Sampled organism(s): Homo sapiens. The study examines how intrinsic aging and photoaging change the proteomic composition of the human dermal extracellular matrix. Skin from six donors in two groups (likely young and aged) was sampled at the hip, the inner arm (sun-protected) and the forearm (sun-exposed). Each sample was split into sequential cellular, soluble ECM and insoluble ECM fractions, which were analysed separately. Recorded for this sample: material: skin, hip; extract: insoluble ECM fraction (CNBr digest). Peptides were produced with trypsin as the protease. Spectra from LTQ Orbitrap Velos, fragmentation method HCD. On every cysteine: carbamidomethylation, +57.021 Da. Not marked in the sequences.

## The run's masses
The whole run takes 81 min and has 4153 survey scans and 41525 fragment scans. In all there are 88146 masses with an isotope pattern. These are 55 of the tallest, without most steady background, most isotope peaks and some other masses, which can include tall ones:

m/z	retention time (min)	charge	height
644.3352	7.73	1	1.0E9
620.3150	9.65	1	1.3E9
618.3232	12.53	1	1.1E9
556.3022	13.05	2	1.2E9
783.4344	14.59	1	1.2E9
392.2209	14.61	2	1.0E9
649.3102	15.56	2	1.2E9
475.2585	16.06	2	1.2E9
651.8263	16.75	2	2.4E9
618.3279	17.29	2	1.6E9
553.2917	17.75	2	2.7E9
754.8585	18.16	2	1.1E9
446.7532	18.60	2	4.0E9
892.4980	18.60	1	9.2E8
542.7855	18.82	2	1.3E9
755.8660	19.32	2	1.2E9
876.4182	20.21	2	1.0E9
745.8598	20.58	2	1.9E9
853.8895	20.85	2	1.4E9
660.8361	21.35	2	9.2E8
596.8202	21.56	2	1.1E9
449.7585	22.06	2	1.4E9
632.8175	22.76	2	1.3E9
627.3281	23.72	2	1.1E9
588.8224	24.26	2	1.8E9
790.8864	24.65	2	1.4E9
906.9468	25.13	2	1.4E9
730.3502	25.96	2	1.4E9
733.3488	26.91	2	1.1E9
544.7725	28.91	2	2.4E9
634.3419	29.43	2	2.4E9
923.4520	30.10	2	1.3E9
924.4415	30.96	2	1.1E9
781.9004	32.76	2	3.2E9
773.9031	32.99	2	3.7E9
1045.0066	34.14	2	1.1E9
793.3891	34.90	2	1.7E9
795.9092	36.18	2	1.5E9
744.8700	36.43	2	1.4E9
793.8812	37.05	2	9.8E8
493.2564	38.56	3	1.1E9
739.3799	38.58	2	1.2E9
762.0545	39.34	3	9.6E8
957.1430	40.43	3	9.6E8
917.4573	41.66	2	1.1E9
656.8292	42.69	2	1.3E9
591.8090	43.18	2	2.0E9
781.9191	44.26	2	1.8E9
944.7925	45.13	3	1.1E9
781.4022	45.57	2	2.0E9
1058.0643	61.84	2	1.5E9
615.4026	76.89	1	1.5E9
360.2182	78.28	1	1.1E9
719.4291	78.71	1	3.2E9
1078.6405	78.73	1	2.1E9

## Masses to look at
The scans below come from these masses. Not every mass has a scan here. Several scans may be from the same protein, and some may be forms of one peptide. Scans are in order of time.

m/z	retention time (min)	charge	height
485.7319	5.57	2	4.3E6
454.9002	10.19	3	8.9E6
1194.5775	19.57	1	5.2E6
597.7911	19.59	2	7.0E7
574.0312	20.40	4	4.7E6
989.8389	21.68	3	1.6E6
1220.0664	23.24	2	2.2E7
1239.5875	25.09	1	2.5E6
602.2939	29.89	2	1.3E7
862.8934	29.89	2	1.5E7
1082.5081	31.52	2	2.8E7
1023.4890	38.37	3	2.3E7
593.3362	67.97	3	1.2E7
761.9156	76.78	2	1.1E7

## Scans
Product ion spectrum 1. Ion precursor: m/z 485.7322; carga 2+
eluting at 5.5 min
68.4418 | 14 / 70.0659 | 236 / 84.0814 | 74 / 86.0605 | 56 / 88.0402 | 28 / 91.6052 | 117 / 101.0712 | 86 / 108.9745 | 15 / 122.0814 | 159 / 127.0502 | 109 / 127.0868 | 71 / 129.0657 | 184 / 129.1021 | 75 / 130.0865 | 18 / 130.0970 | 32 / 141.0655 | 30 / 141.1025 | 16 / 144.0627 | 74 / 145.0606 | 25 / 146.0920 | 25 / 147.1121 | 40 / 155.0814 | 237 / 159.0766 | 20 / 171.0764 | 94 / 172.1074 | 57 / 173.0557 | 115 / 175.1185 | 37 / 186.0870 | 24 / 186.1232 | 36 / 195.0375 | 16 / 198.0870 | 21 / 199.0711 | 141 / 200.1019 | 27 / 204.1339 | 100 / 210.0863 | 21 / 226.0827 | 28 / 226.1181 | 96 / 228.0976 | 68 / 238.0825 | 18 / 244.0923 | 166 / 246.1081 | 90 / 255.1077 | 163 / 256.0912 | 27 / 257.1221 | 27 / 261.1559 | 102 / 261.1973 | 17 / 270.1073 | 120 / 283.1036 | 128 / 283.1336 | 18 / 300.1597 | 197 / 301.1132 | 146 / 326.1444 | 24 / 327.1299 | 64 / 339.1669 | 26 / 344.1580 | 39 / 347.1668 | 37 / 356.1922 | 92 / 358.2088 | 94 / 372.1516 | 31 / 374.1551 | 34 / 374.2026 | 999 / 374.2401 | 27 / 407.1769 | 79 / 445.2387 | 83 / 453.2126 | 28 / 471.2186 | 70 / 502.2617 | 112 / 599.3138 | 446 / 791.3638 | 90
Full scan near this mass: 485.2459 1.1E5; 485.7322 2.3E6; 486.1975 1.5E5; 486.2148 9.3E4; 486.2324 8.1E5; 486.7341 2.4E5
Hits:
1. GDAGAPGAP(+15.99)GGK, probability 75%
Assignments:
- 147.1121: y1
- 204.1339: y2
- 261.1559: y3
- 374.2026: y4
- 445.2387: y5
- 502.2617: y6
- 599.3138: y7
- 300.1597: y7 2+
- 173.0557: b2
- 244.0923: b3
- 301.1132: b4
- 372.1516: b5
- 129.1021: y1-H2O
- 130.0865: y1-NH3
- 186.1232: y2-H2O
- 356.1922: y4-H2O
- 226.0827: b3-H2O
- 283.1036: b4-H2O
- 145.0606: a2
- 344.1580: a5
- 101.0712: AG-CO internal
- 127.0868: PG-CO internal
- 129.0657: AG internal
- 155.0814: PG internal
- 171.0764: P(+15.99)G internal
- 200.1019: AGA internal
- 226.1181: GAP internal
- 228.0976: P(+15.99)GG internal
- 339.1669: PGAP(+15.99) internal
- 70.0659: imm(P)
- 84.0814: imm(K-NH3)
- 88.0402: imm(D)

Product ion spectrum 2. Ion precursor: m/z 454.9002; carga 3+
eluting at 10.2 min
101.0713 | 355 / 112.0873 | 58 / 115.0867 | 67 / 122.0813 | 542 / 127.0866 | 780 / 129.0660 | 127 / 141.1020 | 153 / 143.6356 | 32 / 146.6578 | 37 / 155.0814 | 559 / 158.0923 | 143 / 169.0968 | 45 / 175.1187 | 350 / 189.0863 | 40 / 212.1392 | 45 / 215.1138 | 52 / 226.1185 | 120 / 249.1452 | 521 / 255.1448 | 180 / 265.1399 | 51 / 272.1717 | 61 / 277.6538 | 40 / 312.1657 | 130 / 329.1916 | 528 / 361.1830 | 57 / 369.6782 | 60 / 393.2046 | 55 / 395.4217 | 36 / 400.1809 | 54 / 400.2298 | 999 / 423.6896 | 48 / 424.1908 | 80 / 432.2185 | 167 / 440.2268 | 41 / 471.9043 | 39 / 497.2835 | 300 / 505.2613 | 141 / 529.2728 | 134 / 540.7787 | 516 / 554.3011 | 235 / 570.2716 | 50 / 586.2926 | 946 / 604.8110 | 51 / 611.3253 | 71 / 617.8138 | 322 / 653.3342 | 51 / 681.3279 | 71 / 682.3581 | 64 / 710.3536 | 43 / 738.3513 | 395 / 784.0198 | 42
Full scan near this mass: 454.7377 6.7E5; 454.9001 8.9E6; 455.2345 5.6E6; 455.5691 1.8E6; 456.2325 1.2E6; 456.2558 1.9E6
Hits:
1. GPAGERGAP(+15.99)GPAGPR, probability 70%
Assignments:
- 175.1187: y1
- 272.1717: y2
- 329.1916: y3
- 400.2298: y4
- 497.2835: y5
- 249.1452: y5 2+
- 554.3011: y6
- 277.6538: y6 2+
- 540.7787: y11 2+
- 604.8110: y13 2+
- 653.3342: y14 2+
- 155.0814: b2
- 226.1185: b3
- 158.0923: y1-NH3
- 255.1448: y2-NH3
- 312.1657: y3-NH3
- 361.1830: y8-NH3 2+
- 127.0866: a2
- 101.0713: AG-CO internal
- 129.0660: AG internal
- 141.1020: PA-CO internal
- 169.0968: PA internal
- 112.0873: imm(R-NH3)

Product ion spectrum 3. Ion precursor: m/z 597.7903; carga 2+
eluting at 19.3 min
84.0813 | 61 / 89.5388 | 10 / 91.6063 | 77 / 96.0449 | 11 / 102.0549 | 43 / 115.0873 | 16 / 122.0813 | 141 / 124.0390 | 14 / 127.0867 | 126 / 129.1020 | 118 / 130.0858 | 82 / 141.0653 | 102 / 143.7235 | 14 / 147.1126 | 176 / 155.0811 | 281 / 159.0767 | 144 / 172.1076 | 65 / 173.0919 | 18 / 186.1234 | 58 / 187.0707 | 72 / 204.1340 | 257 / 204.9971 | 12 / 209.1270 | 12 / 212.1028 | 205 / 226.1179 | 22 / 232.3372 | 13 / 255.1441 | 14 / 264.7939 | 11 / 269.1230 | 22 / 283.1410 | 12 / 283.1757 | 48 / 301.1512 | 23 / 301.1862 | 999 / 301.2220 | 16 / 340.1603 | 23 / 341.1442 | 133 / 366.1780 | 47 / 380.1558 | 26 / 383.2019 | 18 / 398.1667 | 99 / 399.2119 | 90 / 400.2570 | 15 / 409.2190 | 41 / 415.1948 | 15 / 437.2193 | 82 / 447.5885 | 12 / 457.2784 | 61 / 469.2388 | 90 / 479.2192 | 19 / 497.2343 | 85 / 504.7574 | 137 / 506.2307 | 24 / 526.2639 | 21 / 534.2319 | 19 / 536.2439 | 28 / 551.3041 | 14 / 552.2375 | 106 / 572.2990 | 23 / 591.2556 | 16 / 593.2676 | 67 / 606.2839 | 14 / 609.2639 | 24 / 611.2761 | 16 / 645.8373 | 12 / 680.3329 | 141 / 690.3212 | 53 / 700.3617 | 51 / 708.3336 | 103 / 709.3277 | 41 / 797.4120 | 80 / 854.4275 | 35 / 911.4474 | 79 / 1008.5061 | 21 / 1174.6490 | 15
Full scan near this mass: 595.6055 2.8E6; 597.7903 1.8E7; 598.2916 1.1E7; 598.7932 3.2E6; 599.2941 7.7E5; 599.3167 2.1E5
Hits:
1. GEPGGPGADGVPGK, probability 99%
Assignments:
- 147.1126: y1
- 204.1340: y2
- 301.1862: y3
- 400.2570: y4
- 457.2784: y5
- 572.2990: y6
- 700.3617: y8
- 797.4120: y9
- 399.2119: y9 2+
- 854.4275: y10
- 911.4474: y11
- 1008.5061: y12
- 504.7574: y12 2+
- 187.0707: b2
- 341.1442: b4
- 398.1667: b5
- 552.2375: b7
- 129.1020: y1-H2O
- 130.0858: y1-NH3
- 186.1234: y2-H2O
- 283.1757: y3-H2O
- 380.1558: b5-H2O
- 534.2319: b7-H2O
- 159.0767: a2
- 127.0867: PG-CO internal
- 155.0811: PG internal
- 212.1028: PGG internal
- 226.1179: PGA internal
- 269.1230: GGPG internal
- 283.1410: GPGA internal
- 366.1780: PGGPG internal
- 497.2343: PGADGV internal
- 84.0813: imm(K-NH3)
- 102.0549: imm(E)

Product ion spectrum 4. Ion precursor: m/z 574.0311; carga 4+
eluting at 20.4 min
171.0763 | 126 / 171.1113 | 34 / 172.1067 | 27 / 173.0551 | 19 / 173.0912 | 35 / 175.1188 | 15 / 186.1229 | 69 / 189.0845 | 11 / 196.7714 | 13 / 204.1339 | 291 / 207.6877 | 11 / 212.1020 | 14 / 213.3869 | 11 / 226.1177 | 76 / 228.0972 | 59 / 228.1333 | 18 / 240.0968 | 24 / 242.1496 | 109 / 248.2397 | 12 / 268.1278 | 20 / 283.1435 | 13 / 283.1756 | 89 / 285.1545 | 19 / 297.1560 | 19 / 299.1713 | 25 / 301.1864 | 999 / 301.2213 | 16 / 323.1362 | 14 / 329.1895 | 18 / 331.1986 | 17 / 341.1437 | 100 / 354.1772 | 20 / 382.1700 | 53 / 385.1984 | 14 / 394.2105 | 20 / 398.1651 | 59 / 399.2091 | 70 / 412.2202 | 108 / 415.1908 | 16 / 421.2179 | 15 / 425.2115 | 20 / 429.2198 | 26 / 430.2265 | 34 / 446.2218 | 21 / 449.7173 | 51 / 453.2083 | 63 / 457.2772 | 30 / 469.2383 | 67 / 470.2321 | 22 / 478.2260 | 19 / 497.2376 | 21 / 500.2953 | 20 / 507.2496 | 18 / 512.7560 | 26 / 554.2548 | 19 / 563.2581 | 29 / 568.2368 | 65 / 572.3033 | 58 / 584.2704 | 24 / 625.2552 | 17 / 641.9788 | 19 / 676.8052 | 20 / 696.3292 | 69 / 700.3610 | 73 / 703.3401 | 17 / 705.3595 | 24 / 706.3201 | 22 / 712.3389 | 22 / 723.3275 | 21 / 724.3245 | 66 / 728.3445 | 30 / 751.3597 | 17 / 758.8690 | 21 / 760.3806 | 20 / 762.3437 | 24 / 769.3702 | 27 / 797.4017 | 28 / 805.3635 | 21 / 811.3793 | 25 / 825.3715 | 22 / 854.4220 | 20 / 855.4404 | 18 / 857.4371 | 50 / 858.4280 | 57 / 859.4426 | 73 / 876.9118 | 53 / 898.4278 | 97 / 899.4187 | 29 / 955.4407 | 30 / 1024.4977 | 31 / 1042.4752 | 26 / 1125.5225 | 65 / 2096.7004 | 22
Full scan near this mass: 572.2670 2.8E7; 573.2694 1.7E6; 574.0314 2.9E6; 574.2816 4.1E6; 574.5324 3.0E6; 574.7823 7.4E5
Hits:
1. GGLGSP(+15.99)GP(+15.99)KGDKGEP(+15.99)GGPGADGVPGK, probability 30%
Assignments:
- 204.1339: y2
- 301.1864: y3
- 457.2772: y5
- 572.3033: y6
- 700.3610: y8
- 797.4017: y9
- 399.2091: y9 2+
- 854.4220: y10
- 1024.4977: y12
- 512.7560: y12 2+
- 228.1333: b3
- 285.1545: b4
- 955.4407: b11
- 478.2260: b11 2+
- 186.1229: y2-H2O
- 283.1756: y3-H2O
- 811.3793: y18-NH3 2+
- 354.1772: b5-H2O
- 212.1020: GGP internal
- 226.1177: PGA internal
- 228.0972: P(+15.99)GG internal
- 299.1713: GP(+15.99)K internal
- 341.1437: PGAD internal
- 382.1700: P(+15.99)GGPG internal
- 398.1651: PGADG internal
- 412.2202: P(+15.99)GP(+15.99)K internal
- 453.2083: P(+15.99)GGPGA internal
- 469.2383: P(+15.99)GP(+15.99)KG internal

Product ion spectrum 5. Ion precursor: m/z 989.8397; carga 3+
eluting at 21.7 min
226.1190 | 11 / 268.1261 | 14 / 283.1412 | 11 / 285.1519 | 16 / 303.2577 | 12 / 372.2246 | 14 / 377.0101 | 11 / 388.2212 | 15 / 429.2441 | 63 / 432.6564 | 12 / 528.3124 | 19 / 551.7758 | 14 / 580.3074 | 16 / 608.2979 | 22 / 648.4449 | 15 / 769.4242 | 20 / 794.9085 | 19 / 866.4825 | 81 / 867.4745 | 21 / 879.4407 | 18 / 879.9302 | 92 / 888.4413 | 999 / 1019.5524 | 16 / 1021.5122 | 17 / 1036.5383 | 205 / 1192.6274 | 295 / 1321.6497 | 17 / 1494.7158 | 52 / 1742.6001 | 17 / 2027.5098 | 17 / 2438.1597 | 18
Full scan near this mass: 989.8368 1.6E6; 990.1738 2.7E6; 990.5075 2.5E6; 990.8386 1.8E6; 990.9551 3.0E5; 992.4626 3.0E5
Hits: no reliable match

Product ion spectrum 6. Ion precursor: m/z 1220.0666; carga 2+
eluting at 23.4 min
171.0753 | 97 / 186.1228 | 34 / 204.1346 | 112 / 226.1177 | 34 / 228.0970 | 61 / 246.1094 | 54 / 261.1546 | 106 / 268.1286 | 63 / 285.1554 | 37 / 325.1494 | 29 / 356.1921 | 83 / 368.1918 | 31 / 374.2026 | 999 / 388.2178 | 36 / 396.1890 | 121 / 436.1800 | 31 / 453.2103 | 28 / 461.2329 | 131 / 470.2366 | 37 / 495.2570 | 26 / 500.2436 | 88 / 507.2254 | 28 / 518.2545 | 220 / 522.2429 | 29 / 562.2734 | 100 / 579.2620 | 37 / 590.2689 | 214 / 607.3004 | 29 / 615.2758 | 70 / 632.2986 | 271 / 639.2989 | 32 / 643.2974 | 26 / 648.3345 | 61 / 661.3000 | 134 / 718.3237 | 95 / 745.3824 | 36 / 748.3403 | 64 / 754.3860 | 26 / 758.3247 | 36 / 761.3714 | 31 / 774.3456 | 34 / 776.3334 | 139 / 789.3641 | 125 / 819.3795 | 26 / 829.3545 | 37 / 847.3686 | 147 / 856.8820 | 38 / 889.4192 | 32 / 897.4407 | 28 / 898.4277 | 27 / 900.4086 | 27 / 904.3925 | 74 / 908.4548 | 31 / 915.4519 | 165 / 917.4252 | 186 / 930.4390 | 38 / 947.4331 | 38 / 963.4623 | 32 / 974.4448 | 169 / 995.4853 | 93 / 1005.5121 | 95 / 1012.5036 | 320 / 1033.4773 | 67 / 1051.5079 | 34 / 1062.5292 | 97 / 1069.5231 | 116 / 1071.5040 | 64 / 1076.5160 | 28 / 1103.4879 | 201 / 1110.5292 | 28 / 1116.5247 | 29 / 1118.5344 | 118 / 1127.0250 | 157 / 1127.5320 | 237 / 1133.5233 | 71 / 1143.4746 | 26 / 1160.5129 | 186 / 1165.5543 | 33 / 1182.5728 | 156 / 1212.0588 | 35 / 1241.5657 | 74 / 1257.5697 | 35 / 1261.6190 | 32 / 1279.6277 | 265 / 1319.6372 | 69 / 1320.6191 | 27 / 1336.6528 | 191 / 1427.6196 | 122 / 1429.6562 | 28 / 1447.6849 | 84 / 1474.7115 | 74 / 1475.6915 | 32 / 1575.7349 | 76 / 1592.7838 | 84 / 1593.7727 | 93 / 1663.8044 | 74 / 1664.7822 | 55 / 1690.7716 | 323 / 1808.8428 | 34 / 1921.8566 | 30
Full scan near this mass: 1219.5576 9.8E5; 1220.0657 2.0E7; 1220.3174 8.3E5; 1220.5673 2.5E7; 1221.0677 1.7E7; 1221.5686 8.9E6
Hits:
1. GEP(+15.99)GPQGHAGAQGPP(+15.99)GPP(+15.99)GINGSP(+15.99)GGK, probability 70%
Assignments:
- 204.1346: y2
- 261.1546: y3
- 374.2026: y4
- 461.2329: y5
- 518.2545: y6
- 632.2986: y7
- 745.3824: y8
- 915.4519: y10
- 1012.5036: y11
- 1069.5231: y12
- 1182.5728: y13
- 1279.6277: y14
- 1336.6528: y15
- 1592.7838: y18
- 1663.8044: y19
- 1127.0250: y25 2+
- 776.3334: b8
- 847.3686: b9
- 904.3925: b10
- 1103.4879: b12
- 1160.5129: b13
- 1257.5697: b14
- 1427.6196: b16
- 819.3795: b18 2+
- 1921.8566: b21
- 1033.4773: b23 2+
- 186.1228: y2-H2O
- 356.1921: y4-H2O
- 500.2436: y6-H2O
- 615.2758: y7-NH3
- 897.4407: y10-H2O
- 898.4277: y10-NH3
- 995.4853: y11-NH3
- 1051.5079: y12-H2O
- 1165.5543: y13-NH3
- 1261.6190: y14-H2O
- 1319.6372: y15-NH3
- 1447.6849: y16-NH3
- 1575.7349: y18-NH3
- 1118.5344: y25-NH3 2+
- 436.1800: b5-H2O
- 758.3247: b8-H2O
- 829.3545: b9-H2O
- 1143.4746: b13-NH3
- 748.3403: a8
- 171.0753: P(+15.99)G internal
- 226.1177: PQ internal
- 228.0970: P(+15.99)GG internal
- 268.1286: P(+15.99)GP internal
- 285.1554: GIN internal
- 325.1494: GPP(+15.99)G internal
- 396.1890: P(+15.99)GPQ internal
- 453.2103: P(+15.99)GPQG internal
- 495.2570: PP(+15.99)GIN internal
- 590.2689: P(+15.99)GPQGH internal
- 1127.5320: y25 2+ 13C

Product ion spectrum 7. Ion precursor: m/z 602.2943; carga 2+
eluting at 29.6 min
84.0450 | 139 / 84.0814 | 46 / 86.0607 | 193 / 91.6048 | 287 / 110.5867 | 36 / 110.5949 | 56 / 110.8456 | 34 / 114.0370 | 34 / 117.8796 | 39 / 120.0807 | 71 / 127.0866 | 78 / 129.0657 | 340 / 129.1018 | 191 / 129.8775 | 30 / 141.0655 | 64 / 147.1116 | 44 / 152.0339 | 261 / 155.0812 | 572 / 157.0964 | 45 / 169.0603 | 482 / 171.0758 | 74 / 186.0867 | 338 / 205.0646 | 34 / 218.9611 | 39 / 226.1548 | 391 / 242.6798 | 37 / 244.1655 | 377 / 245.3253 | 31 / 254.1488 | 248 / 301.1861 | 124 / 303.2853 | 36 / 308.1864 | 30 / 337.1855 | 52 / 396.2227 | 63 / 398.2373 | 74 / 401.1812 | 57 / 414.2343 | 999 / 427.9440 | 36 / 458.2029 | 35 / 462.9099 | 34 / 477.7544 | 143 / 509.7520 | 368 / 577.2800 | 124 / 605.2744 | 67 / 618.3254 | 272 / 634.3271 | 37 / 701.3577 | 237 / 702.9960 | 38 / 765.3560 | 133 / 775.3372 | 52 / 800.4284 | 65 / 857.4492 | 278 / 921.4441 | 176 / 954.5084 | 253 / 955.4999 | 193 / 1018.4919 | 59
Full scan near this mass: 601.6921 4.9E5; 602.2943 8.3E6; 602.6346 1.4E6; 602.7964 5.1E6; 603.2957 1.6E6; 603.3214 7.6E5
Hits:
1. GQPGVM(+15.99)GFP(+15.99)GPK, probability 75%
Assignments:
- 147.1116: y1
- 244.1655: y2
- 301.1861: y3
- 414.2343: y4
- 618.3254: y6
- 765.3560: y7
- 921.4441: y9
- 1018.4919: y10
- 509.7520: y10 2+
- 186.0867: b2
- 129.1018: y1-H2O
- 226.1548: y2-H2O
- 396.2227: y4-H2O
- 701.3577: y7-CH4SO
- 800.4284: y8-CH4SO
- 857.4492: y9-CH4SO
- 477.7544: y10-CH4SO 2+
- 169.0603: b2-NH3
- 254.1488: PGV internal
- 401.1812: PGVM(+15.99) internal
- 458.2029: PGVM(+15.99)G internal
- 605.2744: PGVM(+15.99)GF internal
- 84.0450: imm(Q-NH3)
- 84.0814: imm(K-NH3)
- 120.0807: imm(F)

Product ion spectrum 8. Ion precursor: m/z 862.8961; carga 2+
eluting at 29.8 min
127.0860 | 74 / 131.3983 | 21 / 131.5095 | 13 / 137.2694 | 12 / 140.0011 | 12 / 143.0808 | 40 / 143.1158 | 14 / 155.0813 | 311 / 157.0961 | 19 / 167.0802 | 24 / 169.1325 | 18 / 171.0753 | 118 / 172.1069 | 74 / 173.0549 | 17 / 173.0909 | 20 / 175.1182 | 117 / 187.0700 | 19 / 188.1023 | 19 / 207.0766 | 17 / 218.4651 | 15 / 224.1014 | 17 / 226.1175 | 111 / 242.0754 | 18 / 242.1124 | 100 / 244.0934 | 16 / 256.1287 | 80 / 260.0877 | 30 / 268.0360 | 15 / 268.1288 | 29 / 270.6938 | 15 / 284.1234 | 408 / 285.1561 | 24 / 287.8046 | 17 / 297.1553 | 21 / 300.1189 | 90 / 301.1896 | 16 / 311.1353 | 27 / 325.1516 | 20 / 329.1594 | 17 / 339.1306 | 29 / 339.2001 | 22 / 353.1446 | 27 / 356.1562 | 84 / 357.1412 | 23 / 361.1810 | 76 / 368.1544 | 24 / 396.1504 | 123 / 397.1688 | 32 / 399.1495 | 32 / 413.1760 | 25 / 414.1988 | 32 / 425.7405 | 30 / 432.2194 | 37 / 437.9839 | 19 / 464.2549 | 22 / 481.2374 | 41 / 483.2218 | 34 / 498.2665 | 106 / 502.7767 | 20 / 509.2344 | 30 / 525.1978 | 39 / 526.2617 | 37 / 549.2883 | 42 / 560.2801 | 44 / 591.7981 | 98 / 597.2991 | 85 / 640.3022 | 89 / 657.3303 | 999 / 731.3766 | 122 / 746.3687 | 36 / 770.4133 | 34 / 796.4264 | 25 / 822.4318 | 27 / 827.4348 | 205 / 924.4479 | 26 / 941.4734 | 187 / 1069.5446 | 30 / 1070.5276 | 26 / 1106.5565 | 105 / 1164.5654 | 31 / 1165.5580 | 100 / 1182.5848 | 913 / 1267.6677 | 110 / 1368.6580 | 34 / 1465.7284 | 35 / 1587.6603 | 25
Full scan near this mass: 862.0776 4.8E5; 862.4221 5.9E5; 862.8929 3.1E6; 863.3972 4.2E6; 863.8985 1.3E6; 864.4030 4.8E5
Hits:
1. DGSPGEP(+15.99)GANGLPGAAGER, probability 90%
Assignments:
- 175.1182: y1
- 361.1810: y3
- 432.2194: y4
- 560.2801: y6
- 657.3303: y7
- 770.4133: y8
- 827.4348: y9
- 941.4734: y10
- 1069.5446: y12
- 1182.5848: y13
- 591.7981: y13 2+
- 1368.6580: y15
- 1465.7284: y16
- 173.0549: b2
- 260.0877: b3
- 357.1412: b4
- 640.3022: y7-NH3
- 924.4479: y10-NH3
- 526.2617: y12-H2O 2+
- 1164.5654: y13-H2O
- 1165.5580: y13-NH3
- 242.0754: b3-H2O
- 339.1306: b4-H2O
- 396.1504: b5-H2O
- 525.1978: b6-H2O
- 127.0860: PG-CO internal
- 143.0808: AA internal
- 155.0813: PG internal
- 171.0753: P(+15.99)G internal
- 187.0700: GE internal
- 224.1014: GSP-H2O internal
- 226.1175: PGA internal
- 242.1124: GSP internal
- 284.1234: PGE internal
- 285.1561: NGL internal
- 297.1553: PGAA internal
- 300.1189: GEP(+15.99) internal
- 339.2001: LPGA internal
- 356.1562: P(+15.99)GAN internal
- 397.1688: PGEP(+15.99) internal
- 413.1760: P(+15.99)GANG internal
- 483.2218: PGAAGE internal

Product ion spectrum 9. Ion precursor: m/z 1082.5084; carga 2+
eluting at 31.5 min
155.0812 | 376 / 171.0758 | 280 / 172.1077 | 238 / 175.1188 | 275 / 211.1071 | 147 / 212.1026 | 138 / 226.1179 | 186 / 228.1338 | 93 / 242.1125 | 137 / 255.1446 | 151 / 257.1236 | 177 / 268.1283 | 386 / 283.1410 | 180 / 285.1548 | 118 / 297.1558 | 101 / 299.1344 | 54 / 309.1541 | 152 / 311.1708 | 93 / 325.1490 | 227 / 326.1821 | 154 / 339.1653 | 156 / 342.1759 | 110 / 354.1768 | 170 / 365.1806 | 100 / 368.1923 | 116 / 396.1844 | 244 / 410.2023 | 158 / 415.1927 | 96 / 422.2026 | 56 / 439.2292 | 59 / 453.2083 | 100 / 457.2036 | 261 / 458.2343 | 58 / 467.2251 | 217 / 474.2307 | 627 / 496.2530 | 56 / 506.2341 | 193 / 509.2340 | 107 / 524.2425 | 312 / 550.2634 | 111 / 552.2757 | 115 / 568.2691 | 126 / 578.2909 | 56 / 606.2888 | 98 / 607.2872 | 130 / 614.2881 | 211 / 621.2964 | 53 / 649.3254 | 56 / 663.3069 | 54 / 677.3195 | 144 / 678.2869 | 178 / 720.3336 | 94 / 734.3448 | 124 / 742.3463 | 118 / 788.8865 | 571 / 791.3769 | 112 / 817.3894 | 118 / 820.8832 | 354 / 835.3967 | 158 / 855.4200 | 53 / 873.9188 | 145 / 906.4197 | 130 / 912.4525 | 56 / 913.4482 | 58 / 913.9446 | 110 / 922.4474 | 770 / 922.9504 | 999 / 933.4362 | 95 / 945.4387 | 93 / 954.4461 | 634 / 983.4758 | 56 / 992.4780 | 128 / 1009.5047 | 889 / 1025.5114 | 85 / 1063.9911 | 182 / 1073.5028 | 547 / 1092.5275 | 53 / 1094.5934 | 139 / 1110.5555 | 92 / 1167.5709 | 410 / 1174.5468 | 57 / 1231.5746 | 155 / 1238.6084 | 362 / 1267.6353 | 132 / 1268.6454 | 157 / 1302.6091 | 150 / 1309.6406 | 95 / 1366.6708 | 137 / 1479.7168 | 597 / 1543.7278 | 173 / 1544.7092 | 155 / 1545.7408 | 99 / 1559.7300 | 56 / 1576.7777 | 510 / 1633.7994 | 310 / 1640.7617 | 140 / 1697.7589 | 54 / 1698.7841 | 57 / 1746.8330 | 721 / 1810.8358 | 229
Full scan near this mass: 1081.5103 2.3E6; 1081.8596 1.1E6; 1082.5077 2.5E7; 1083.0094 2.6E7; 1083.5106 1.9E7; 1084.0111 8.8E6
Hits:
1. GAAGPP(+15.99)GPP(+15.99)GAAGTPGLQGM(+15.99)P(+15.99)GER, probability 65%
2. GAAGPP(+15.99)GPP(+15.99)GAAGTP(+15.99)GLQGMP(+15.99)GER, probability 10%
Assignments for the leading candidate:
- 175.1188: y1
- 474.2307: y4
- 678.2869: y6
- 1073.5028: y10
- 1174.5468: y11
- 1231.5746: y12
- 1302.6091: y13
- 1640.7617: y17
- 820.8832: y17 2+
- 1810.8358: y19
- 954.4461: y20 2+
- 257.1236: b4
- 354.1768: b5
- 467.2251: b6
- 524.2425: b7
- 621.2964: b8
- 734.3448: b9
- 791.3769: b10
- 933.4362: b12
- 1543.7278: b19
- 457.2036: y4-NH3
- 614.2881: y6-CH4SO
- 742.3463: y7-CH4SO
- 912.4525: y9-CH4SO
- 1009.5047: y10-CH4SO
- 1110.5555: y11-CH4SO
- 1167.5709: y12-CH4SO
- 607.2872: y12-H2O 2+
- 1238.6084: y13-CH4SO
- 1309.6406: y14-CH4SO
- 1366.6708: y15-CH4SO
- 1479.7168: y16-CH4SO
- 1576.7777: y17-CH4SO
- 788.8865: y17-CH4SO 2+
- 1746.8330: y19-CH4SO
- 922.4474: y20-CH4SO 2+
- 945.4387: y20-H2O 2+
- 506.2341: b7-H2O
- 172.1077: a3
- 326.1821: a5
- 439.2292: a6
- 496.2530: a7
- 226.1179: AGP internal
- 242.1125: P(+15.99)GA internal
- 268.1283: GPP(+15.99) internal
- 297.1558: AAGP internal
- 325.1490: GPP(+15.99)G internal
- 339.1653: AGPP(+15.99) internal
- 365.1806: PP(+15.99)GP internal
- 410.2023: PP(+15.99)GAA internal
- 509.2340: P(+15.99)GPP(+15.99)GA internal
- 913.4482: y9-CH4SO 13C
- 922.9504: y20-CH4SO 2+ 13C

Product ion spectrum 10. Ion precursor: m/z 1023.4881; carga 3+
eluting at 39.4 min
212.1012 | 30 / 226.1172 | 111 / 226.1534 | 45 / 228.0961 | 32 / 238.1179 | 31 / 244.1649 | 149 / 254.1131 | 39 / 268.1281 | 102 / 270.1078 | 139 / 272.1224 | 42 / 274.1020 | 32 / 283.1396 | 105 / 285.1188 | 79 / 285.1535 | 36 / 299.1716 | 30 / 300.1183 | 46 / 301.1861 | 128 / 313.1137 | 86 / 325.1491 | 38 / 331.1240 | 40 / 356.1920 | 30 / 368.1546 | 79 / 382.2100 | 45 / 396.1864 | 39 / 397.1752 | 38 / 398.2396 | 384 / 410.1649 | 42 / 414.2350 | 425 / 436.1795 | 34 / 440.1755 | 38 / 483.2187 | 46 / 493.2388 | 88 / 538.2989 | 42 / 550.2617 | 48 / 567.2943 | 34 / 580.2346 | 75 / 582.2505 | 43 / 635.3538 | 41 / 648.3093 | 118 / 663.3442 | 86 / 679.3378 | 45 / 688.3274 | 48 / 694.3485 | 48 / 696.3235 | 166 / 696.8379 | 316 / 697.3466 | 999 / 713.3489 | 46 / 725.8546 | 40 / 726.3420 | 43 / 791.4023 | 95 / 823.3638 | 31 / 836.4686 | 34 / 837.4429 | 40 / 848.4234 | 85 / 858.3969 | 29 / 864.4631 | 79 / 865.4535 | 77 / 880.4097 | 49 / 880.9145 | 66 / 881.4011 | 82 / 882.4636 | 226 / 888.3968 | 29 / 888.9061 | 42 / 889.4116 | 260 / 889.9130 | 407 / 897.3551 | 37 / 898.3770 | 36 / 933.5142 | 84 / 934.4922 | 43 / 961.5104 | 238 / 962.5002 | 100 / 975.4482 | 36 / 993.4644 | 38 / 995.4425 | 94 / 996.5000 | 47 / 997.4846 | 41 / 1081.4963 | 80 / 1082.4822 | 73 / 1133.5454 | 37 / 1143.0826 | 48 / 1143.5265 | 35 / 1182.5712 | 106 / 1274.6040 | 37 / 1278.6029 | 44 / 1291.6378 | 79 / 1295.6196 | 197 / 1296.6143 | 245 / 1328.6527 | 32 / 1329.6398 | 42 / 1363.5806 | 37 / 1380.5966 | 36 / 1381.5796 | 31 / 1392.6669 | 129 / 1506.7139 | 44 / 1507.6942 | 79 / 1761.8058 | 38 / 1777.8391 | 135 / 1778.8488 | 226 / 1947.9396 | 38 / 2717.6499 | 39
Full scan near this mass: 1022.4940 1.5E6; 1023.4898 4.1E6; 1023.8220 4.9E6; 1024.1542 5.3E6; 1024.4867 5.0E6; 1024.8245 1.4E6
Hits:
1. GDTGPP(+15.99)GPQGLQGLP(+15.99)GTGGPP(+15.99)GENGKP(+15.99)GEPGPK, probability 35%
2. GDTGPP(+15.99)GPQGLQGLP(+15.99)GTGGPP(+15.99)GENGKPGEP(+15.99)GPK, probability 30%
Assignments for the leading candidate:
- 244.1649: y2
- 301.1861: y3
- 398.2396: y4
- 697.3466: y7
- 882.4636: y9
- 996.5000: y10
- 1182.5712: y12
- 1295.6196: y13
- 648.3093: y13 2+
- 1392.6669: y14
- 696.8379: y14 2+
- 1506.7139: y16
- 1777.8391: y19
- 889.4116: y19 2+
- 1947.9396: y21
- 274.1020: b3
- 331.1240: b4
- 823.3638: b9
- 993.4644: b11
- 1291.6378: b14
- 226.1534: y2-H2O
- 679.3378: y7-H2O
- 864.4631: y9-H2O
- 865.4535: y9-NH3
- 1278.6029: y13-NH3
- 688.3274: y14-NH3 2+
- 880.4097: y19-H2O 2+
- 880.9145: y19-NH3 2+
- 313.1137: b4-H2O
- 410.1649: b5-H2O
- 580.2346: b7-H2O
- 975.4482: b11-H2O
- 1274.6040: b14-NH3
- 212.1012: GGP internal
- 226.1172: PQ internal
- 254.1131: P(+15.99)GT-H2O internal
- 268.1281: GPP(+15.99) internal
- 272.1224: P(+15.99)GT internal
- 283.1396: GPQ internal
- 299.1716: QGL internal
- 300.1183: P(+15.99)GE internal
- 325.1491: GPP(+15.99)G internal
- 356.1920: GLQG internal
- 396.1864: P(+15.99)GPQ internal
- 483.2187: P(+15.99)GTGGP internal
- 493.2388: PP(+15.99)GPQ internal
- 550.2617: PP(+15.99)GPQG internal
- 889.9130: y19 2+ 13C
- 1296.6143: y13 13C
- 1778.8488: y19 13C

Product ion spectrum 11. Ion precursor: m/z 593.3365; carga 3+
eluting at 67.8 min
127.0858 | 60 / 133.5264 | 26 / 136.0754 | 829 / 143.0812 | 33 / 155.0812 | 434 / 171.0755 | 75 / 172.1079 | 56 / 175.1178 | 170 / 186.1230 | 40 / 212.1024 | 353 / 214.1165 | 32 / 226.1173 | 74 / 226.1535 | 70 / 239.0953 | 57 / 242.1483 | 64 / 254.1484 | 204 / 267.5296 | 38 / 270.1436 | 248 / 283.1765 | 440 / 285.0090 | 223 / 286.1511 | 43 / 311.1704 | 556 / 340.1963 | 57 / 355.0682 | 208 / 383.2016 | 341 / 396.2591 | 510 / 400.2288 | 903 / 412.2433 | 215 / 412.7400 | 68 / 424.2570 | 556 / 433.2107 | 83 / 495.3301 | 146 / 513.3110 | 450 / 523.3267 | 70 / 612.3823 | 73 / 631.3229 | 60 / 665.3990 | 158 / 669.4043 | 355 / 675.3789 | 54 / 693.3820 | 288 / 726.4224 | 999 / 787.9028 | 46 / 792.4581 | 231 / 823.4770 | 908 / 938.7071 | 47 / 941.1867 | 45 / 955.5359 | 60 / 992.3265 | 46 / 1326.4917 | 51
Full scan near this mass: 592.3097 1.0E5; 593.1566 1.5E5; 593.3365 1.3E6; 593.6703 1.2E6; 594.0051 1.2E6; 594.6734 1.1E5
Hits:
1. VPGVGLP(+15.99)GVYPGGVLPGAR, probability 65%
2. VP(+15.99)GVGLPGVYPGGVLPGAR, probability 10%
Assignments for the leading candidate:
- 175.1178: y1
- 400.2288: y4
- 513.3110: y5
- 612.3823: y6
- 669.4043: y7
- 726.4224: y8
- 823.4770: y9
- 412.2433: y9 2+
- 254.1484: b3
- 523.3267: b6
- 693.3820: b8
- 792.4581: b9
- 955.5359: b10
- 286.1511: y3-NH3
- 383.2016: y4-NH3
- 675.3789: b8-H2O
- 226.1535: a3
- 495.3301: a6
- 665.3990: a8
- 127.0858: PG-CO internal
- 143.0812: P(+15.99)G-CO internal
- 155.0812: PG internal
- 171.0755: P(+15.99)G internal
- 212.1024: PGG internal
- 214.1165: GVG internal
- 226.1173: PGA internal
- 270.1436: P(+15.99)GV internal
- 311.1704: PGVG internal
- 424.2570: PGVGL internal
- 136.0754: imm(Y)

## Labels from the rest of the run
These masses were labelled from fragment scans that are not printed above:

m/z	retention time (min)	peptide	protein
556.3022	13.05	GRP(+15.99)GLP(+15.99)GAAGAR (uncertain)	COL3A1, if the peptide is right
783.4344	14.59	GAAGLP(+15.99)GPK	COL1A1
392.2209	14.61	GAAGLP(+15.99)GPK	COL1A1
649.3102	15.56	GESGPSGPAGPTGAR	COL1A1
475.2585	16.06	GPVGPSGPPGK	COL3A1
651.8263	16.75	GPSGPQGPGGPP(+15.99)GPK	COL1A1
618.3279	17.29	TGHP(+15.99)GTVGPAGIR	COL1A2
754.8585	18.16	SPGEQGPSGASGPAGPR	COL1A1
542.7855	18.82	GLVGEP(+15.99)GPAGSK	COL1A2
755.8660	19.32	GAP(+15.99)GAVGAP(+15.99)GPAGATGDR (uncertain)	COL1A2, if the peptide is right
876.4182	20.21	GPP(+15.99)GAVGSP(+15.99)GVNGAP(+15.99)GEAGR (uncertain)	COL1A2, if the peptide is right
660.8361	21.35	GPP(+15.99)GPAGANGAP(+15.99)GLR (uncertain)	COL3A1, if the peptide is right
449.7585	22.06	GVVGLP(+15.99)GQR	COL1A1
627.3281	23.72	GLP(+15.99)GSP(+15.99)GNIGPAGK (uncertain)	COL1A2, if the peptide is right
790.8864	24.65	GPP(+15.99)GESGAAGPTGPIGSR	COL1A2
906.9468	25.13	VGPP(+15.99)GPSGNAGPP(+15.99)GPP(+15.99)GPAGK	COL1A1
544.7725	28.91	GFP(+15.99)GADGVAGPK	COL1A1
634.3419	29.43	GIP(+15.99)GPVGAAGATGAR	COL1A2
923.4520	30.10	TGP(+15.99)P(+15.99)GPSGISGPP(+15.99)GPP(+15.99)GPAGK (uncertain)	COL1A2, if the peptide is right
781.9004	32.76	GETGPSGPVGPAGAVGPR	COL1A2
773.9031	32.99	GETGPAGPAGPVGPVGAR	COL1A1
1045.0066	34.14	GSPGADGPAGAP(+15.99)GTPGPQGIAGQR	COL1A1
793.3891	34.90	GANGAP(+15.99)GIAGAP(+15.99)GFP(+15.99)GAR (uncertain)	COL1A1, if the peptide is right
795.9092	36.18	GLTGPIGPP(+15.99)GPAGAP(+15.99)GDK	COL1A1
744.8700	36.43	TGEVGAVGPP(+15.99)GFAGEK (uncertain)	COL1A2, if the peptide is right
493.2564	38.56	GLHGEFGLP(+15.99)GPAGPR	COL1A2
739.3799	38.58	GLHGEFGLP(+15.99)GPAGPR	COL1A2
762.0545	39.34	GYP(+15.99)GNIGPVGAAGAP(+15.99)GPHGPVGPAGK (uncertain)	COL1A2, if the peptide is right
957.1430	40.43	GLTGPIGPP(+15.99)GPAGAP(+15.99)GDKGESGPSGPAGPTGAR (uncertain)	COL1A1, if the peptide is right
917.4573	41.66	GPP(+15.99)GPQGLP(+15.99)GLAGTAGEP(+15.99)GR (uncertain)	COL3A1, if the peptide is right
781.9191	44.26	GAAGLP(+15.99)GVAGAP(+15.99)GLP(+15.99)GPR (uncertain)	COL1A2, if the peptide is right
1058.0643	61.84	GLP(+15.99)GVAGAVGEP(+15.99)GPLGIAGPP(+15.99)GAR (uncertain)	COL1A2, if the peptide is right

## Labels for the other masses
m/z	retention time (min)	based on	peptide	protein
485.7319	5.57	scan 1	GDAGAPGAP(+15.99)GGK (uncertain)	COL3A1, if the peptide is right
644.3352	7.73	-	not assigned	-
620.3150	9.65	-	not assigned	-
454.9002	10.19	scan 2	GPAGERGAP(+15.99)GPAGPR (uncertain)	COL3A1, if the peptide is right
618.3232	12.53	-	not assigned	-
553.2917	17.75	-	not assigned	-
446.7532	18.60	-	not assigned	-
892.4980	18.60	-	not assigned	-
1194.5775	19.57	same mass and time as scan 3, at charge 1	GEPGGPGADGVPGK	COL3A1
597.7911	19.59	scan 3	GEPGGPGADGVPGK	COL3A1
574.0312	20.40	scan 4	GGLGSP(+15.99)GP(+15.99)KGDKGEP(+15.99)GGPGADGVPGK (only a guess)	COL3A1, if the peptide is right
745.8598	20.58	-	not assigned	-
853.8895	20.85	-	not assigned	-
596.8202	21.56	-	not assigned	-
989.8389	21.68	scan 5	not assigned	-
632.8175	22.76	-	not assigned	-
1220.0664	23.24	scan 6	GEP(+15.99)GPQGHAGAQGPP(+15.99)GPP(+15.99)GINGSP(+15.99)GGK (uncertain)	COL3A1, if the peptide is right
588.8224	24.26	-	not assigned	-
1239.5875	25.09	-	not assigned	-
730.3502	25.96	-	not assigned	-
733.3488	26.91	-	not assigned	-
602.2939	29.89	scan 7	GQPGVM(+15.99)GFP(+15.99)GPK (uncertain)	COL3A1 (or a close relative), if the peptide is right
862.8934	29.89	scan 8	DGSPGEP(+15.99)GANGLPGAAGER	COL3A1
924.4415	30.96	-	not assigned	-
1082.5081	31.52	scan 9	GAAGPP(+15.99)GPP(+15.99)GAAGTPGLQGM(+15.99)P(+15.99)GER (uncertain)	COL3A1, if the peptide is right
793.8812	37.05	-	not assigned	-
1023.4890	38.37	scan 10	GDTGPP(+15.99)GPQGLQGLP(+15.99)GTGGPP(+15.99)GENGKP(+15.99)GEPGPK (only a guess)	COL3A1, if the peptide is right
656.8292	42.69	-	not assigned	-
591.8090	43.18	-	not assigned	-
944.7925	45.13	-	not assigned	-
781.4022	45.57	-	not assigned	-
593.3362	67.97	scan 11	VPGVGLP(+15.99)GVYPGGVLPGAR (uncertain)	ELN, if the peptide is right
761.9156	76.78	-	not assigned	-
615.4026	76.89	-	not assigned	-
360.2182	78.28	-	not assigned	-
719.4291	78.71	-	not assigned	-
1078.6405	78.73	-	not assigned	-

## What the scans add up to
- Scans 3 and 8: 2 peptides of Collagen alpha-1(III) chain (COL3A1, P02461). These scans cover residues 467-485 and 744-757 of its 1466 residues. Scans 1, 2, 4, 6, 7, 9 and 10 may belong here too.